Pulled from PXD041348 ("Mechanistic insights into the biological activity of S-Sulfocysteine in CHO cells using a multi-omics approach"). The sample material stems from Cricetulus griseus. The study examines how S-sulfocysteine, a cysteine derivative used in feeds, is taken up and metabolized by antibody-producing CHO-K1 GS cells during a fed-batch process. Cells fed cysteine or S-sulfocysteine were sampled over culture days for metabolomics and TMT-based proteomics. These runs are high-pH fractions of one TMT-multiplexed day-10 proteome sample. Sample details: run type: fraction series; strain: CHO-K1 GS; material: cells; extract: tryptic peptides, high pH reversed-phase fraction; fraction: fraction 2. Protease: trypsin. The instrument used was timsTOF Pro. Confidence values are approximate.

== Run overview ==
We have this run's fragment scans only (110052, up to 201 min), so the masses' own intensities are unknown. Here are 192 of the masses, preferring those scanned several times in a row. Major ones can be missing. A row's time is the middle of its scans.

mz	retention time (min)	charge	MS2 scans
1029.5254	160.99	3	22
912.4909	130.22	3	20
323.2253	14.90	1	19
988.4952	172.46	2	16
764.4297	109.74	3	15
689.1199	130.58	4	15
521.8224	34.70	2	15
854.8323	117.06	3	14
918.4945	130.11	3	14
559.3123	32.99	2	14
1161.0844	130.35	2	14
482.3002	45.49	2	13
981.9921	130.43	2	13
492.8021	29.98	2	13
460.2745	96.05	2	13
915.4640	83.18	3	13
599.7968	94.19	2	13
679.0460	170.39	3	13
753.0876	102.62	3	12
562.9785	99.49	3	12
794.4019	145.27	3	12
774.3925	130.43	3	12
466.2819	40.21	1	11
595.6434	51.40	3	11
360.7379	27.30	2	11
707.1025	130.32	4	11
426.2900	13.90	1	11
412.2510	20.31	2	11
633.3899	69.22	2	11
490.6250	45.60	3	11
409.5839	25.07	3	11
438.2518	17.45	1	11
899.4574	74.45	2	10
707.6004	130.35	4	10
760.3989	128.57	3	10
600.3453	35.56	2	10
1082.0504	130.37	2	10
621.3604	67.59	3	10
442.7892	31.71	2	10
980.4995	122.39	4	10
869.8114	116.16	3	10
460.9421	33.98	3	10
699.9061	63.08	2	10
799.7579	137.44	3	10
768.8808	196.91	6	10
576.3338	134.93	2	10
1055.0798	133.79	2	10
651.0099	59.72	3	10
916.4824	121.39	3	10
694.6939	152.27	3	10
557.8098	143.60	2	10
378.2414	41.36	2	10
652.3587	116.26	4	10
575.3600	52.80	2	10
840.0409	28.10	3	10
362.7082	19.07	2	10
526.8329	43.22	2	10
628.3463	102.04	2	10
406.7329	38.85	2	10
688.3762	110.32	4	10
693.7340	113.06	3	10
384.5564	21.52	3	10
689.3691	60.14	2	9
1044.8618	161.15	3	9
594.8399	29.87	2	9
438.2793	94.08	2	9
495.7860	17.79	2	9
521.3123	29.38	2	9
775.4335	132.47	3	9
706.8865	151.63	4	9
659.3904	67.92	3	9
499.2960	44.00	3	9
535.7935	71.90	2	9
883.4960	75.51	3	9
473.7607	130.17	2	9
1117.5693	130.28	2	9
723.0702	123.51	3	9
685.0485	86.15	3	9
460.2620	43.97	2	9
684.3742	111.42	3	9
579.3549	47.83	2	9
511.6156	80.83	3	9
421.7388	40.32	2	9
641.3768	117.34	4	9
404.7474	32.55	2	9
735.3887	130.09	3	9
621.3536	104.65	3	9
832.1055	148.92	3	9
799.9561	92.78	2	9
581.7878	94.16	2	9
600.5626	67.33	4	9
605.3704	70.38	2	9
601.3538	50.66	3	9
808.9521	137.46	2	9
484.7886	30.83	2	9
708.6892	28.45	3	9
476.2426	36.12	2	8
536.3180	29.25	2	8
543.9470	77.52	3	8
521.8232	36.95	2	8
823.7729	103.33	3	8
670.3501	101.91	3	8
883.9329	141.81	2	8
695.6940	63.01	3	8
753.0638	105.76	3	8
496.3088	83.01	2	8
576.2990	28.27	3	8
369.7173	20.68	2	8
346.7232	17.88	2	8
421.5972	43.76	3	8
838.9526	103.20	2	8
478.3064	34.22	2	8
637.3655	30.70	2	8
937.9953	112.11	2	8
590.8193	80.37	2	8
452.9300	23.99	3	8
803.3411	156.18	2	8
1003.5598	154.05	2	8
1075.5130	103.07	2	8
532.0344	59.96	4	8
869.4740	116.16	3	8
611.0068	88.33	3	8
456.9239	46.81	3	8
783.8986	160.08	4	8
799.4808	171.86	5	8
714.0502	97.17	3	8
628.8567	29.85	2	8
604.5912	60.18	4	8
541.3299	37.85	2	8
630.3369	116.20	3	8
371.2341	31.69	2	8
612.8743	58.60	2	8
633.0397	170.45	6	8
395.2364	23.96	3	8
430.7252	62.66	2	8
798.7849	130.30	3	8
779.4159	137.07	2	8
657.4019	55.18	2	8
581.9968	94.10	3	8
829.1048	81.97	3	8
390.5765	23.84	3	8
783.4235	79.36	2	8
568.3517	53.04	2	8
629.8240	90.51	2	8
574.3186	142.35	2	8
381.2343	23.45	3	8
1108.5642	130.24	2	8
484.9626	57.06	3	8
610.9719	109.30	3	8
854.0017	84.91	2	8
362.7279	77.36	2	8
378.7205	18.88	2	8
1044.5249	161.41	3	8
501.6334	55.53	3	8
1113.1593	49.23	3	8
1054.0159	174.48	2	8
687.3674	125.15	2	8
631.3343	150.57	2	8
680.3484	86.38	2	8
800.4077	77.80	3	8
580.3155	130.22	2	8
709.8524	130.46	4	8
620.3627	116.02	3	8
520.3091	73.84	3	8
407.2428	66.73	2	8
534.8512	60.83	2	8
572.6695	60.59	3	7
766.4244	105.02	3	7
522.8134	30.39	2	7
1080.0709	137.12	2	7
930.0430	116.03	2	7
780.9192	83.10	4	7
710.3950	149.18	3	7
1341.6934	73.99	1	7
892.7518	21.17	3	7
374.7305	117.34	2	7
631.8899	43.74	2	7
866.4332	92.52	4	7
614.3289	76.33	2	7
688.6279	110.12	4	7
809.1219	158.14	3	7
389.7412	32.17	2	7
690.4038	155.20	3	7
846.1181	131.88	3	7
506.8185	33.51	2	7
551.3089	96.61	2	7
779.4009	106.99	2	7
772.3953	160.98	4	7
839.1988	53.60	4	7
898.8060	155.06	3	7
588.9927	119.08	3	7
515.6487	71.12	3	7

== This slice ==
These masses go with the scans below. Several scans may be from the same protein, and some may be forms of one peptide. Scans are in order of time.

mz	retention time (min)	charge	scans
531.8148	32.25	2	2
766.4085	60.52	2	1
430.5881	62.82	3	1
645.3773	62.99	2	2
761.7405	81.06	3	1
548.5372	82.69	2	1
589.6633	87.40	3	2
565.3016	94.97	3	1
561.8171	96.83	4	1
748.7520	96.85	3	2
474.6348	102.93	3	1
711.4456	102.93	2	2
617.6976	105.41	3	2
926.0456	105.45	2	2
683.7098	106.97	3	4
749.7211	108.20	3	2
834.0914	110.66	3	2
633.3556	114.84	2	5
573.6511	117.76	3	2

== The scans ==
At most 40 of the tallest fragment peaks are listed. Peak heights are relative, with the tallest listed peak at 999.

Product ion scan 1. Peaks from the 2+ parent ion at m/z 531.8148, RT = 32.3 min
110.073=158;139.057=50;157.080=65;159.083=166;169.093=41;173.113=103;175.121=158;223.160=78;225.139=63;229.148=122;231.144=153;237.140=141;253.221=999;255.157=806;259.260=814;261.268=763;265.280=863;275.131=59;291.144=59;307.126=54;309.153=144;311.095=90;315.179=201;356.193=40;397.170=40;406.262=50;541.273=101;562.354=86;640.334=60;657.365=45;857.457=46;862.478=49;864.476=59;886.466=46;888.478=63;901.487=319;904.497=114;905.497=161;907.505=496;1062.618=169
Sequence: [TMTpro]-TVGPTQR, 0.90
From: Protein YIPF3 (H671_1g1528, A0A061IPS1)
Explained peaks: y1 (175.121), y6 (657.365), b1 (406.262), b3 (562.354), y5-NH3 (541.273), y6-NH3 (640.334), precursor (1062.618)

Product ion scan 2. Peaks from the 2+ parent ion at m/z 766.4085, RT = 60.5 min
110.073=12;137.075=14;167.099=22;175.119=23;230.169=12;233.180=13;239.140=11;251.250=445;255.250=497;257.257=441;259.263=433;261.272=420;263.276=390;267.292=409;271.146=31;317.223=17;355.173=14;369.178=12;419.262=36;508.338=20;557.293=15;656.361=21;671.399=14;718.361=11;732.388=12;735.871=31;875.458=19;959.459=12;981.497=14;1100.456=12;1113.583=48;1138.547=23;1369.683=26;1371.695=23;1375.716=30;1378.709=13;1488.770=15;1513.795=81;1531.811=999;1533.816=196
Sequence: [TMTpro]-NPSEEYGK[TMTpro], 0.60
From: DNA mismatch repair protein MLH1 (H671_4g11862, A0A061I5I4), if the peptide is right
Explained peaks: y2 (508.338), y3 (671.399), y7 (1113.583), y7++ (557.293), b1 (419.262), b4 (732.388)

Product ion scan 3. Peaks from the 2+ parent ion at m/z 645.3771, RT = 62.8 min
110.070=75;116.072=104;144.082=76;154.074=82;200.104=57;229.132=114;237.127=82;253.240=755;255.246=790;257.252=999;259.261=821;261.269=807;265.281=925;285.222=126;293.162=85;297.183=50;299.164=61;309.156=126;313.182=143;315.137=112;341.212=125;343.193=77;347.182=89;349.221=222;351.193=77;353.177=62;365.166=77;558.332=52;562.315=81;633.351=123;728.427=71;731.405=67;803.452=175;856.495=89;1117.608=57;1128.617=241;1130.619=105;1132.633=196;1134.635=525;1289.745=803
Sequence: [TMTpro]-EQAVALAQR, 0.90
From: Succinate--CoA ligase [ADP-forming] subunit beta, mitochondrial (Sucla2, A0A3L7GQL3)
Explained peaks: y5 (558.332), y7 (728.427), y8 (856.495), b2 (562.315), b3 (633.351), b5 (803.452), precursor (1289.745)

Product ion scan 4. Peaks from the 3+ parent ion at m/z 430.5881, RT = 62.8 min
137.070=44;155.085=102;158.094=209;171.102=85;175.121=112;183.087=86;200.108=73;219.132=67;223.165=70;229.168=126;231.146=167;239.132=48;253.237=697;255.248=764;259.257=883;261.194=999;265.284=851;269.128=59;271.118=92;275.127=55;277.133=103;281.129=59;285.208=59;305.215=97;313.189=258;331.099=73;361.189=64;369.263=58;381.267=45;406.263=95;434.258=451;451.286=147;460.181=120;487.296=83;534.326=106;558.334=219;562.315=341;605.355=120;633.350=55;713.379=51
Same neutral mass as scan 3, at another charge and at about the same time. Shared peaks include scan 3's b2, b3 and y5.
Sequence: [TMTpro]-EQAVALAQR, 0.99
From: Succinate--CoA ligase [ADP-forming] subunit beta, mitochondrial (Sucla2, A0A3L7GQL3)
Explained peaks: y1 (175.121), y4 (487.296), y5 (558.334), b1 (434.258), b2 (562.315), b3 (633.350), y1-NH3 (158.094), a1 (406.263), a2 (534.326), a3 (605.355), internal LAQ (313.189), intact tag (305.215)

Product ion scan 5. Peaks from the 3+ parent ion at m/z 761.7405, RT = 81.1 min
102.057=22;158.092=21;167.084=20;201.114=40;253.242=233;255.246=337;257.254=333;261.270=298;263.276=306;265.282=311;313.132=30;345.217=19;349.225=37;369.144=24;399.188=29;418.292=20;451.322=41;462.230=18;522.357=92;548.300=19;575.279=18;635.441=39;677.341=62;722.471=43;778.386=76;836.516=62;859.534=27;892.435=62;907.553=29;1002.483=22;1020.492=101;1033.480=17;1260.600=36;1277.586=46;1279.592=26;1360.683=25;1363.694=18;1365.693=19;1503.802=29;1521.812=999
Sequence: [TMTpro]-NEETNQQEVANSLAK[TMTpro], 0.99
From: DnaJ homolog subfamily C member 13 isoform X2 (Dnajc13, A0A9J7K856)
Explained peaks: y1 (451.322), y2 (522.357), y3 (635.441), y4 (722.471), y5 (836.516), y6 (907.553), b2 (548.300), b3 (677.341), b4 (778.386), b5 (892.435), b6 (1020.492), b8 (1277.586), b6-H2O (1002.483)

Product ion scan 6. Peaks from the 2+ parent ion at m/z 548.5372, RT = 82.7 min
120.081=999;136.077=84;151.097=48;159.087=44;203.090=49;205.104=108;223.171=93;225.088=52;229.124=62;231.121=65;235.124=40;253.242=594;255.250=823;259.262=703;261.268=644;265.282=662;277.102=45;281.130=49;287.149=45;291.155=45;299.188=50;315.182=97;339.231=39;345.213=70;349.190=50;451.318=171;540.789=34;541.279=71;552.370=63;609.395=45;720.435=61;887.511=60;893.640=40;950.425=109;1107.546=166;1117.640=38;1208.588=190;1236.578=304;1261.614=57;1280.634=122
Sequence: none found

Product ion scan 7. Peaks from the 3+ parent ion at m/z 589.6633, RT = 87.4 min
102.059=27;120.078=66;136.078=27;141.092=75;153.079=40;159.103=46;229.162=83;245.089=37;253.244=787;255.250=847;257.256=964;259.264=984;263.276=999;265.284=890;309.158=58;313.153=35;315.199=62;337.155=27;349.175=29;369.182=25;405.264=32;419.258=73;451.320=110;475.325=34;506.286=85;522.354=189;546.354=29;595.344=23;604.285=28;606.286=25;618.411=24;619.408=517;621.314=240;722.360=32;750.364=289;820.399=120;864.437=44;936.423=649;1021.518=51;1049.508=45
Sequence: [TMTpro]-NSDEADLVPAK[TMTpro], 0.99
From: Chromobox protein-like 1 (I79_005678, G3H5T7)
Explained peaks: y1 (451.320), y2 (522.354), y3 (619.408), b1 (419.258), b2 (506.286), b3 (621.314), b4 (750.364), b6 (936.423), b7 (1049.508), b3-NH3 (604.285), a4 (722.360), a7 (1021.518)

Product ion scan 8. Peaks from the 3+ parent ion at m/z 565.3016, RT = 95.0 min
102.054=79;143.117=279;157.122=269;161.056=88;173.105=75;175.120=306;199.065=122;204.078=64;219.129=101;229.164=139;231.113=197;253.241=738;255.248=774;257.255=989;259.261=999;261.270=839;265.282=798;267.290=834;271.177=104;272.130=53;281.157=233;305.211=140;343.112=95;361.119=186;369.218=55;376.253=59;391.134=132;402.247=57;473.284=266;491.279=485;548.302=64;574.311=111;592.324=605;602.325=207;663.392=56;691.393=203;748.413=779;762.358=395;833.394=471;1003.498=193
Sequence: [TMTpro]-ADTVGLAC[Carbamidomethyl]EAINR, 0.99
From: DnaJ homolog subfamily C member 13 isoform X2 (Dnajc13, A0A9J7K856)
Explained peaks: y1 (175.120), y3 (402.247), y4 (473.284), y5 (602.325), y6 (762.358), y7 (833.394), y9 (1003.498), b1 (376.253), b2 (491.279), b3 (592.324), b4 (691.393), b5 (748.413), b3-H2O (574.311), internal AC[Carbamidomethyl]E (361.119), E immonium (102.054)

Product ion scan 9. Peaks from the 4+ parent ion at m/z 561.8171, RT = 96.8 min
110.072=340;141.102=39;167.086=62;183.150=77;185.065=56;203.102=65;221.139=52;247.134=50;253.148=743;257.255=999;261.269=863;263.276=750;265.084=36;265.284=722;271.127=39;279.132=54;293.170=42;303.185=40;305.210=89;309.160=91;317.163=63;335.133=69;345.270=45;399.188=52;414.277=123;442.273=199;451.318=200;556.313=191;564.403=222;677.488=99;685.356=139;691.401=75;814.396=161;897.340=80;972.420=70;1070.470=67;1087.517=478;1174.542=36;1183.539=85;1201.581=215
Sequence: [TMTpro]-HNEETGDNVGPLIIK[TMTpro], 0.99
From: CDGSH iron-sulfur domain-containing protein 2 (Cisd1, A0A9J7J643)
Explained peaks: y1 (451.318), y2 (564.403), y3 (677.488), b1 (442.273), b2 (556.313), b3 (685.356), b4 (814.396), b4-NH3++ (399.188), b7-NH3 (1070.470), b8-H2O (1183.539), a1 (414.277), H immonium (110.072)

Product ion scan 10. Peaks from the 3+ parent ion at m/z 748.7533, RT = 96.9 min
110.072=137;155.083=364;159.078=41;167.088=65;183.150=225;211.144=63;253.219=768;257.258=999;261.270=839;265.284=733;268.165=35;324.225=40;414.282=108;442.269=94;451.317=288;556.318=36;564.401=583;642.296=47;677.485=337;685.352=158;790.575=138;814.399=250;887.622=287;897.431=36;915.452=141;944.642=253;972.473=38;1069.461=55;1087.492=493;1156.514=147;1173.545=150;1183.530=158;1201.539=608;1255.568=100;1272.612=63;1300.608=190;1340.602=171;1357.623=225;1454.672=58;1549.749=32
Same neutral mass as scan 9, at another charge and at about the same time. The peaks in common include that scan's b1, b2, b3, b4, y1, y2 and y3.
Sequence: [TMTpro]-HNEETGDNVGPLIIK[TMTpro], 0.99
From: CDGSH iron-sulfur domain-containing protein 2 (Cisd1, A0A9J7J643)
Explained peaks: y1 (451.317), y2 (564.401), y3 (677.485), y4 (790.575), y5 (887.622), y6 (944.642), b1 (442.269), b2 (556.318), b3 (685.352), b4 (814.399), b5 (915.452), b6 (972.473), b7 (1087.492), b8 (1201.539), b9 (1300.608), b10 (1357.623), b11 (1454.672), b5-H2O (897.431), b8-H2O (1183.530), b9-NH3++ (642.296), b10-NH3 (1340.602), b12-H2O (1549.749), a1 (414.282), a8 (1173.545), a9 (1272.612), internal PL-CO (183.150), internal PL (211.144), internal GPL (268.165), internal PLI (324.225), H immonium (110.072)

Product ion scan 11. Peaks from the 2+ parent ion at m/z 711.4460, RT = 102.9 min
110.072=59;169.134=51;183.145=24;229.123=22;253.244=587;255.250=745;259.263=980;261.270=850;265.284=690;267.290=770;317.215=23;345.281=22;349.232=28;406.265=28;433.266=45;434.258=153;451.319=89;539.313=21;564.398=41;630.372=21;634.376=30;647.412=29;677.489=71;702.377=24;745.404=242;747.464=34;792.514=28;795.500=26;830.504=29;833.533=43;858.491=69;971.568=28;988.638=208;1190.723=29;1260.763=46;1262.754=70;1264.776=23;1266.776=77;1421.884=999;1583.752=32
Sequence: [TMTpro]-EPVDIIK[TMTpro], 0.90
From: Succinate--CoA ligase [ADP-forming] subunit beta, mitochondrial (Sucla2, A0A3L7GQL3)
Explained peaks: y1 (451.319), y2 (564.398), y3 (677.489), y4 (792.514), y6 (988.638), b1 (434.258), b3 (630.372), b4 (745.404), b5 (858.491), b6 (971.568), a1 (406.265), precursor (1421.884)

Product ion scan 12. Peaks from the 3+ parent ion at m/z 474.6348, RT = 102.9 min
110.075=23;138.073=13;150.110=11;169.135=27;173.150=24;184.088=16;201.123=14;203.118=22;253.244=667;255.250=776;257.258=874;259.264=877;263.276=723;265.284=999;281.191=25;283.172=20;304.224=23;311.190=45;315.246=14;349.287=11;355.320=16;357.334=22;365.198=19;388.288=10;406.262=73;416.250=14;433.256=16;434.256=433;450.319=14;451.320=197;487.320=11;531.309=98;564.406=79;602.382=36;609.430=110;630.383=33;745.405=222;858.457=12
Same neutral mass as scan 11, in a different charge state and at about the same time. Recurring here: scan 11's b1, b3, b4, y1 and y2.
Sequence: [TMTpro]-EPVDIIK[TMTpro], 0.99
From: Succinate--CoA ligase [ADP-forming] subunit beta, mitochondrial (Sucla2, A0A3L7GQL3)
Explained peaks: y1 (451.320), y2 (564.406), b1 (434.256), b2 (531.309), b3 (630.383), b4 (745.405), a1 (406.262), a3 (602.382)

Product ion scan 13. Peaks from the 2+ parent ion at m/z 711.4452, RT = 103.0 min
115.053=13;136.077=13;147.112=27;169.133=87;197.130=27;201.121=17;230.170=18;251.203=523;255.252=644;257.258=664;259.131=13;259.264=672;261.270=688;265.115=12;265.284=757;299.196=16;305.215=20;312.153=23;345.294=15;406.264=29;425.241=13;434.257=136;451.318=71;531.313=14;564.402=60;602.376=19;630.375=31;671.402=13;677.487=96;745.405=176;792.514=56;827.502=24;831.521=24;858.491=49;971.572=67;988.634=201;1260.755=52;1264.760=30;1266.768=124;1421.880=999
Same precursor as scan 11 and at about the same time. The peaks in common include scan 11's b4, b5, b6, y1, y2, y3, y4 and y6.
Sequence: [TMTpro]-EPVDIIK[TMTpro], 0.99
From: Succinate--CoA ligase [ADP-forming] subunit beta, mitochondrial (Sucla2, A0A3L7GQL3)
Explained peaks: y1 (451.318), y2 (564.402), y3 (677.487), y4 (792.514), y6 (988.634), b1 (434.257), b2 (531.313), b3 (630.375), b4 (745.405), b5 (858.491), b6 (971.572), a1 (406.264), precursor (1421.880), intact tag (305.215)

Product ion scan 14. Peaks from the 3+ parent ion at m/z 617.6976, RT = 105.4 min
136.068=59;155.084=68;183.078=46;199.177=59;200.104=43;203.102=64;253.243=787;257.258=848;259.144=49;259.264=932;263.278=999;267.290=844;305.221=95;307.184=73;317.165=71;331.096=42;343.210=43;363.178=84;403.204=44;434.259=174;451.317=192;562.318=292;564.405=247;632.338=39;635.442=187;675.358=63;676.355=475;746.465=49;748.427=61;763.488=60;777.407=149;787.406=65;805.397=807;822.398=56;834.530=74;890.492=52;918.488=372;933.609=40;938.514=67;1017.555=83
Sequence: [TMTpro]-EQNELVAQALK[TMTpro], 0.99
From: DnaJ homolog subfamily C member 13 isoform X2 (Dnajc13, A0A9J7K856)
Explained peaks: y1 (451.317), y2 (564.405), y3 (635.442), y4 (763.488), y5 (834.530), y6 (933.609), b1 (434.259), b2 (562.318), b3 (676.355), b4 (805.397), b5 (918.488), b6 (1017.555), y4-NH3 (746.465), b4-H2O (787.406), a4 (777.407), a5 (890.492)

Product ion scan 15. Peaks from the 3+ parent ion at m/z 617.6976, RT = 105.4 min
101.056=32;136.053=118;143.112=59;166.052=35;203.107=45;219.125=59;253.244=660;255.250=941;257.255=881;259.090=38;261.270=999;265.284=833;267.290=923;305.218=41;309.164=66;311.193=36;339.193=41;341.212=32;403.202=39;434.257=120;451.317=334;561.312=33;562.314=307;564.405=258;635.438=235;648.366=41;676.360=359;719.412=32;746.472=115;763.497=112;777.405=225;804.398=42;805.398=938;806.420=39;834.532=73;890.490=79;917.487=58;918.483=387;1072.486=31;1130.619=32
The same precursor as scan 14 and at about the same time. Shared peaks include scan 14's b3, b4, b5, y1, y2, y3, y4 and y5.
Sequence: [TMTpro]-EQNELVAQALK[TMTpro], 0.99
From: DnaJ homolog subfamily C member 13 isoform X2 (Dnajc13, A0A9J7K856)
Explained peaks: y1 (451.317), y2 (564.405), y3 (635.438), y4 (763.497), y5 (834.532), b1 (434.257), b2 (562.314), b3 (676.360), b4 (805.398), b5 (918.483), y4-NH3 (746.472), a3 (648.366), a4 (777.405), a5 (890.490)

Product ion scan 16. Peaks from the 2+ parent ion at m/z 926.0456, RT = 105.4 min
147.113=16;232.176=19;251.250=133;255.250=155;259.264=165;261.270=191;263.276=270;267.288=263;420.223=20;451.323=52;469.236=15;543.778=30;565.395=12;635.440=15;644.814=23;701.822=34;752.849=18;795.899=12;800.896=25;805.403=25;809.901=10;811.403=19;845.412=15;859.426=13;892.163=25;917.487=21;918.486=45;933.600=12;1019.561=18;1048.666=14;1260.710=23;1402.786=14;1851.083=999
The same neutral mass as scan 14, in a different charge state and at about the same time. Shared peaks include that scan's b4, b5, y1, y3 and y6.
Sequence: [TMTpro]-EQNELVAQALK[TMTpro], 0.90
From: DnaJ homolog subfamily C member 13 isoform X2 (Dnajc13, A0A9J7K856)
Explained peaks: y1 (451.323), y3 (635.440), y6 (933.600), b4 (805.403), b5 (918.486), precursor (1851.083)

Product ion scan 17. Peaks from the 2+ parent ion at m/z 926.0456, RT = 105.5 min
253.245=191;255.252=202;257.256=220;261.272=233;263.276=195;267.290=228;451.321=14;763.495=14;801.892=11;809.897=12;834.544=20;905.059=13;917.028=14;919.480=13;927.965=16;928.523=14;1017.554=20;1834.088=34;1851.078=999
The same neutral mass as scan 14, in a different charge state and at about the same time. Recurring here: scan 14's b6, y1, y4 and y5.
Sequence: [TMTpro]-EQNELVAQALK[TMTpro], 0.90
From: DnaJ homolog subfamily C member 13 isoform X2 (Dnajc13, A0A9J7K856)
Explained peaks: y1 (451.321), y4 (763.495), y5 (834.544), b6 (1017.554), precursor-H2O++ (917.028), precursor (1851.078)

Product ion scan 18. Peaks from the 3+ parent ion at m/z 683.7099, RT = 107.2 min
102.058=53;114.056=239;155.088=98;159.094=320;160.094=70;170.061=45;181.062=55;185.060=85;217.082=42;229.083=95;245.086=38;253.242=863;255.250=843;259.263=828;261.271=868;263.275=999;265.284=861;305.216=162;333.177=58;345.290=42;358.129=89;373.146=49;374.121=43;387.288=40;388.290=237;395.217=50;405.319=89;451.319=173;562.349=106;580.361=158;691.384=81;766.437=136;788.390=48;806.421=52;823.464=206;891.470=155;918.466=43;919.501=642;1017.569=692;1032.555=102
Sequence: [Acetyl]-ADEEK[TMTpro]LPPGWEK[TMTpro], 0.99
From: Peptidyl-prolyl cis-trans isomerase (Pin1, A0A8C2N5R1)
Explained peaks: y1 (451.319), y2 (580.361), y3 (766.437), y4 (823.464), y6 (1017.569), b1 (114.056), b2 (229.083), b3 (358.129), b6 (1032.555), y2-H2O (562.349), y4-NH3 (806.421), internal DEE (374.121), W immonium (159.094), intact tag (305.216)

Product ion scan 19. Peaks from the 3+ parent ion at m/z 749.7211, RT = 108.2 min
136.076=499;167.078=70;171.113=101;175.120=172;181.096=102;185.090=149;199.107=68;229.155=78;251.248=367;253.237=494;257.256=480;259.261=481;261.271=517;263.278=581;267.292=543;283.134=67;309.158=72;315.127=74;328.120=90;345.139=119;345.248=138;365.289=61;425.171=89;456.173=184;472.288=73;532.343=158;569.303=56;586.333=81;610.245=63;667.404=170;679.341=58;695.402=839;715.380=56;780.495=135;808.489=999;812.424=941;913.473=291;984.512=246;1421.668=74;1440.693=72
Sequence: [TMTpro]-LGGYLPDDQATPENPTVR, 0.99
From: DnaJ homolog subfamily C member 13 isoform X2 (Dnajc13, A0A9J7K856)
Explained peaks: y1 (175.120), y4 (472.288), y5 (586.333), y6 (715.380), y7 (812.424), y8 (913.473), y9 (984.512), b3 (532.343), b4 (695.402), b5 (808.489), y5-NH3 (569.303), y13-H2O (1421.668), a5 (780.495), internal TP-CO (171.113), internal TP-H2O (181.096), internal TP (199.107), internal PDDQ (456.173), Y immonium (136.076)

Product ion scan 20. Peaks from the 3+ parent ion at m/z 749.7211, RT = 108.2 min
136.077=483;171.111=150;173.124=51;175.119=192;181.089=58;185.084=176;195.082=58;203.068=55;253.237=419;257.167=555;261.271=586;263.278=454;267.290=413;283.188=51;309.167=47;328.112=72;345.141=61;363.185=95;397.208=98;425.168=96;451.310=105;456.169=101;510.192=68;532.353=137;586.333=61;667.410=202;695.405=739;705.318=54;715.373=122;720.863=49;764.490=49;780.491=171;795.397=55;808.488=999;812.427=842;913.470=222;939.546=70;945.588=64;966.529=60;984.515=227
The same precursor as scan 19 and at about the same time. Shared peaks include that scan's b4, b5, y1, y5, y6, y7, y8 and y9.
Sequence: [TMTpro]-LGGYLPDDQATPENPTVR, 0.90
From: DnaJ homolog subfamily C member 13 isoform X2 (Dnajc13, A0A9J7K856)
Explained peaks: y1 (175.119), y5 (586.333), y6 (715.373), y7 (812.427), y8 (913.470), y9 (984.515), b4 (695.405), b5 (808.488), y7-NH3 (795.397), a4 (667.410), a5 (780.491), internal PDD (328.112), internal PDDQ (456.169), Y immonium (136.077)

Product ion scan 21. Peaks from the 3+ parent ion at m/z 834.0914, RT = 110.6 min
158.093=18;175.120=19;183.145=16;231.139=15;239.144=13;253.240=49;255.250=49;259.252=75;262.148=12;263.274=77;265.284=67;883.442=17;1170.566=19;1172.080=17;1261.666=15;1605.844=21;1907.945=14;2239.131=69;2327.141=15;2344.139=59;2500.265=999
Sequence: [TMTpro]-ATDSSEPLRPYQDFVIDSR, 0.60
From: CCA tRNA nucleotidyltransferase 1, mitochondrial (Trnt1, G3H337), if the peptide is right
Explained peaks: y1 (175.120), y2 (262.148), y13 (1605.844), b9 (1261.666), b17 (2239.131), y1-NH3 (158.093), precursor (2500.265)

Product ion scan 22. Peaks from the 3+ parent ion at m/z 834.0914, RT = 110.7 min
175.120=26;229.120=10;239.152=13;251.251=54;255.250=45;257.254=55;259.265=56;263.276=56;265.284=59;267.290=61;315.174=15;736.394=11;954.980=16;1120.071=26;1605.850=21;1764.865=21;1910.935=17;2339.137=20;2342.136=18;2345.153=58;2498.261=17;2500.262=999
Sequence: [TMTpro]-ATDSSEPLRPYQDFVIDSR, 0.90
From: CCA tRNA nucleotidyltransferase 1, mitochondrial (Trnt1, G3H337)
Explained peaks: y1 (175.120), y6 (736.394), y13 (1605.850), y16++ (954.980), b13 (1764.865), b17++ (1120.071), precursor (2500.262)

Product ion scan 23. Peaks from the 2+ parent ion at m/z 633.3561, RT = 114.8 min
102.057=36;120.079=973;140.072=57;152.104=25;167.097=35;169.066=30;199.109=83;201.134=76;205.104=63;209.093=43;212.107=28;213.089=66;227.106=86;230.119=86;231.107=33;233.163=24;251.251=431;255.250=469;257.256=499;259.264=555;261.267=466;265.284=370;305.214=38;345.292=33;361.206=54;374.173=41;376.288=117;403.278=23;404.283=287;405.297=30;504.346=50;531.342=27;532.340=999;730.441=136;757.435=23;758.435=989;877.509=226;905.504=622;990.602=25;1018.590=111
Sequence: [TMTpro]-VQPEFLQT, 0.95
From: Exosome complex component CSL4 (Exosc1, A0A8C2QBZ4)
Explained peaks: y3 (361.206), b1 (404.283), b2 (532.340), b4 (758.435), b5 (905.504), b6 (1018.590), a1 (376.288), a2 (504.346), a4 (730.441), a5 (877.509), internal PEF (374.173), F immonium (120.079), intact tag (305.214)

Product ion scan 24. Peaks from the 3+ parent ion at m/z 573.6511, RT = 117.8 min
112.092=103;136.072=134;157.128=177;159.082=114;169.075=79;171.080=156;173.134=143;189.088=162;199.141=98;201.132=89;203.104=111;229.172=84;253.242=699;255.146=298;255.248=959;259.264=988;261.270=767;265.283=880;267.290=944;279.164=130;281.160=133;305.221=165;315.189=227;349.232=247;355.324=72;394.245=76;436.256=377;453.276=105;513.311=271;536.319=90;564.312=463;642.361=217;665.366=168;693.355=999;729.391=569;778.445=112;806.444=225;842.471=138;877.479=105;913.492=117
Sequence: [TMTpro]-MQELALSEGALPR, 0.99
From: DnaJ homolog subfamily C member 13 isoform X2 (Dnajc13, A0A9J7K856)
Explained peaks: y5 (513.311), y6 (642.361), y7 (729.391), y8 (842.471), b1 (436.256), b2 (564.312), b3 (693.355), b4 (806.444), b5 (877.479), y2-NH3 (255.146), a2 (536.319), a3 (665.366), a4 (778.445)

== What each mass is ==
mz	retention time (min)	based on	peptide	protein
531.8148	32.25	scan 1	[TMTpro]-TVGPTQR	Protein YIPF3 (A0A061IPS1)
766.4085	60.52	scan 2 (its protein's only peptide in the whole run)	[TMTpro]-NPSEEYGK[TMTpro] (uncertain)	DNA mismatch repair protein MLH1 (A0A061I5I4), if the peptide is right (rests on one peptide)
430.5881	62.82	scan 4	[TMTpro]-EQAVALAQR	Sucla2
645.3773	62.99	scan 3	[TMTpro]-EQAVALAQR	Sucla2
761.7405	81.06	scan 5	[TMTpro]-NEETNQQEVANSLAK[TMTpro]	Dnajc13
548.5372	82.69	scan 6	unassigned	-
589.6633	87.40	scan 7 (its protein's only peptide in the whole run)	[TMTpro]-NSDEADLVPAK[TMTpro]	Chromobox protein-like 1 (G3H5T7) (rests on one peptide)
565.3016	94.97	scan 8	[TMTpro]-ADTVGLAC[Carbamidomethyl]EAINR	Dnajc13
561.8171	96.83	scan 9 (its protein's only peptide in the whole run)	[TMTpro]-HNEETGDNVGPLIIK[TMTpro]	Cisd1 (rests on one peptide)
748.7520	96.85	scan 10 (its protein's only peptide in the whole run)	[TMTpro]-HNEETGDNVGPLIIK[TMTpro]	Cisd1 (rests on one peptide)
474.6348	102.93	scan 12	[TMTpro]-EPVDIIK[TMTpro]	Sucla2
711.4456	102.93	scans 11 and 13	[TMTpro]-EPVDIIK[TMTpro]	Sucla2
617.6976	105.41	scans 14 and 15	[TMTpro]-EQNELVAQALK[TMTpro]	Dnajc13
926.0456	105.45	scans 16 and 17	[TMTpro]-EQNELVAQALK[TMTpro]	Dnajc13
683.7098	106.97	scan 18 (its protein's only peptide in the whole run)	[Acetyl]-ADEEK[TMTpro]LPPGWEK[TMTpro]	Pin1 (rests on one peptide)
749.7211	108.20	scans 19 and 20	[TMTpro]-LGGYLPDDQATPENPTVR	Dnajc13
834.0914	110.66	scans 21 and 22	[TMTpro]-ATDSSEPLRPYQDFVIDSR	Trnt1
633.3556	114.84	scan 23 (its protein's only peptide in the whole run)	[TMTpro]-VQPEFLQT	Exosc1 (rests on one peptide)
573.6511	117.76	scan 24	[TMTpro]-MQELALSEGALPR	Dnajc13

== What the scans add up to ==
- Scans 3, 4, 11, 12 and 13: 2 peptides of Succinate--CoA ligase [ADP-forming] subunit beta, mitochondrial (Sucla2, A0A3L7GQL3). These scans cover residues 206-212 and 217-225 of its 463 residues.
- Scans 5, 8, 14, 15, 16, 17, 19, 20 and 24: 5 peptides of DnaJ homolog subfamily C member 13 isoform X2 (Dnajc13, A0A9J7K856). These scans cover residues 618-630, 1584-1598, 1607-1624, 2121-2133 and 2138-2148 of its 2261 residues.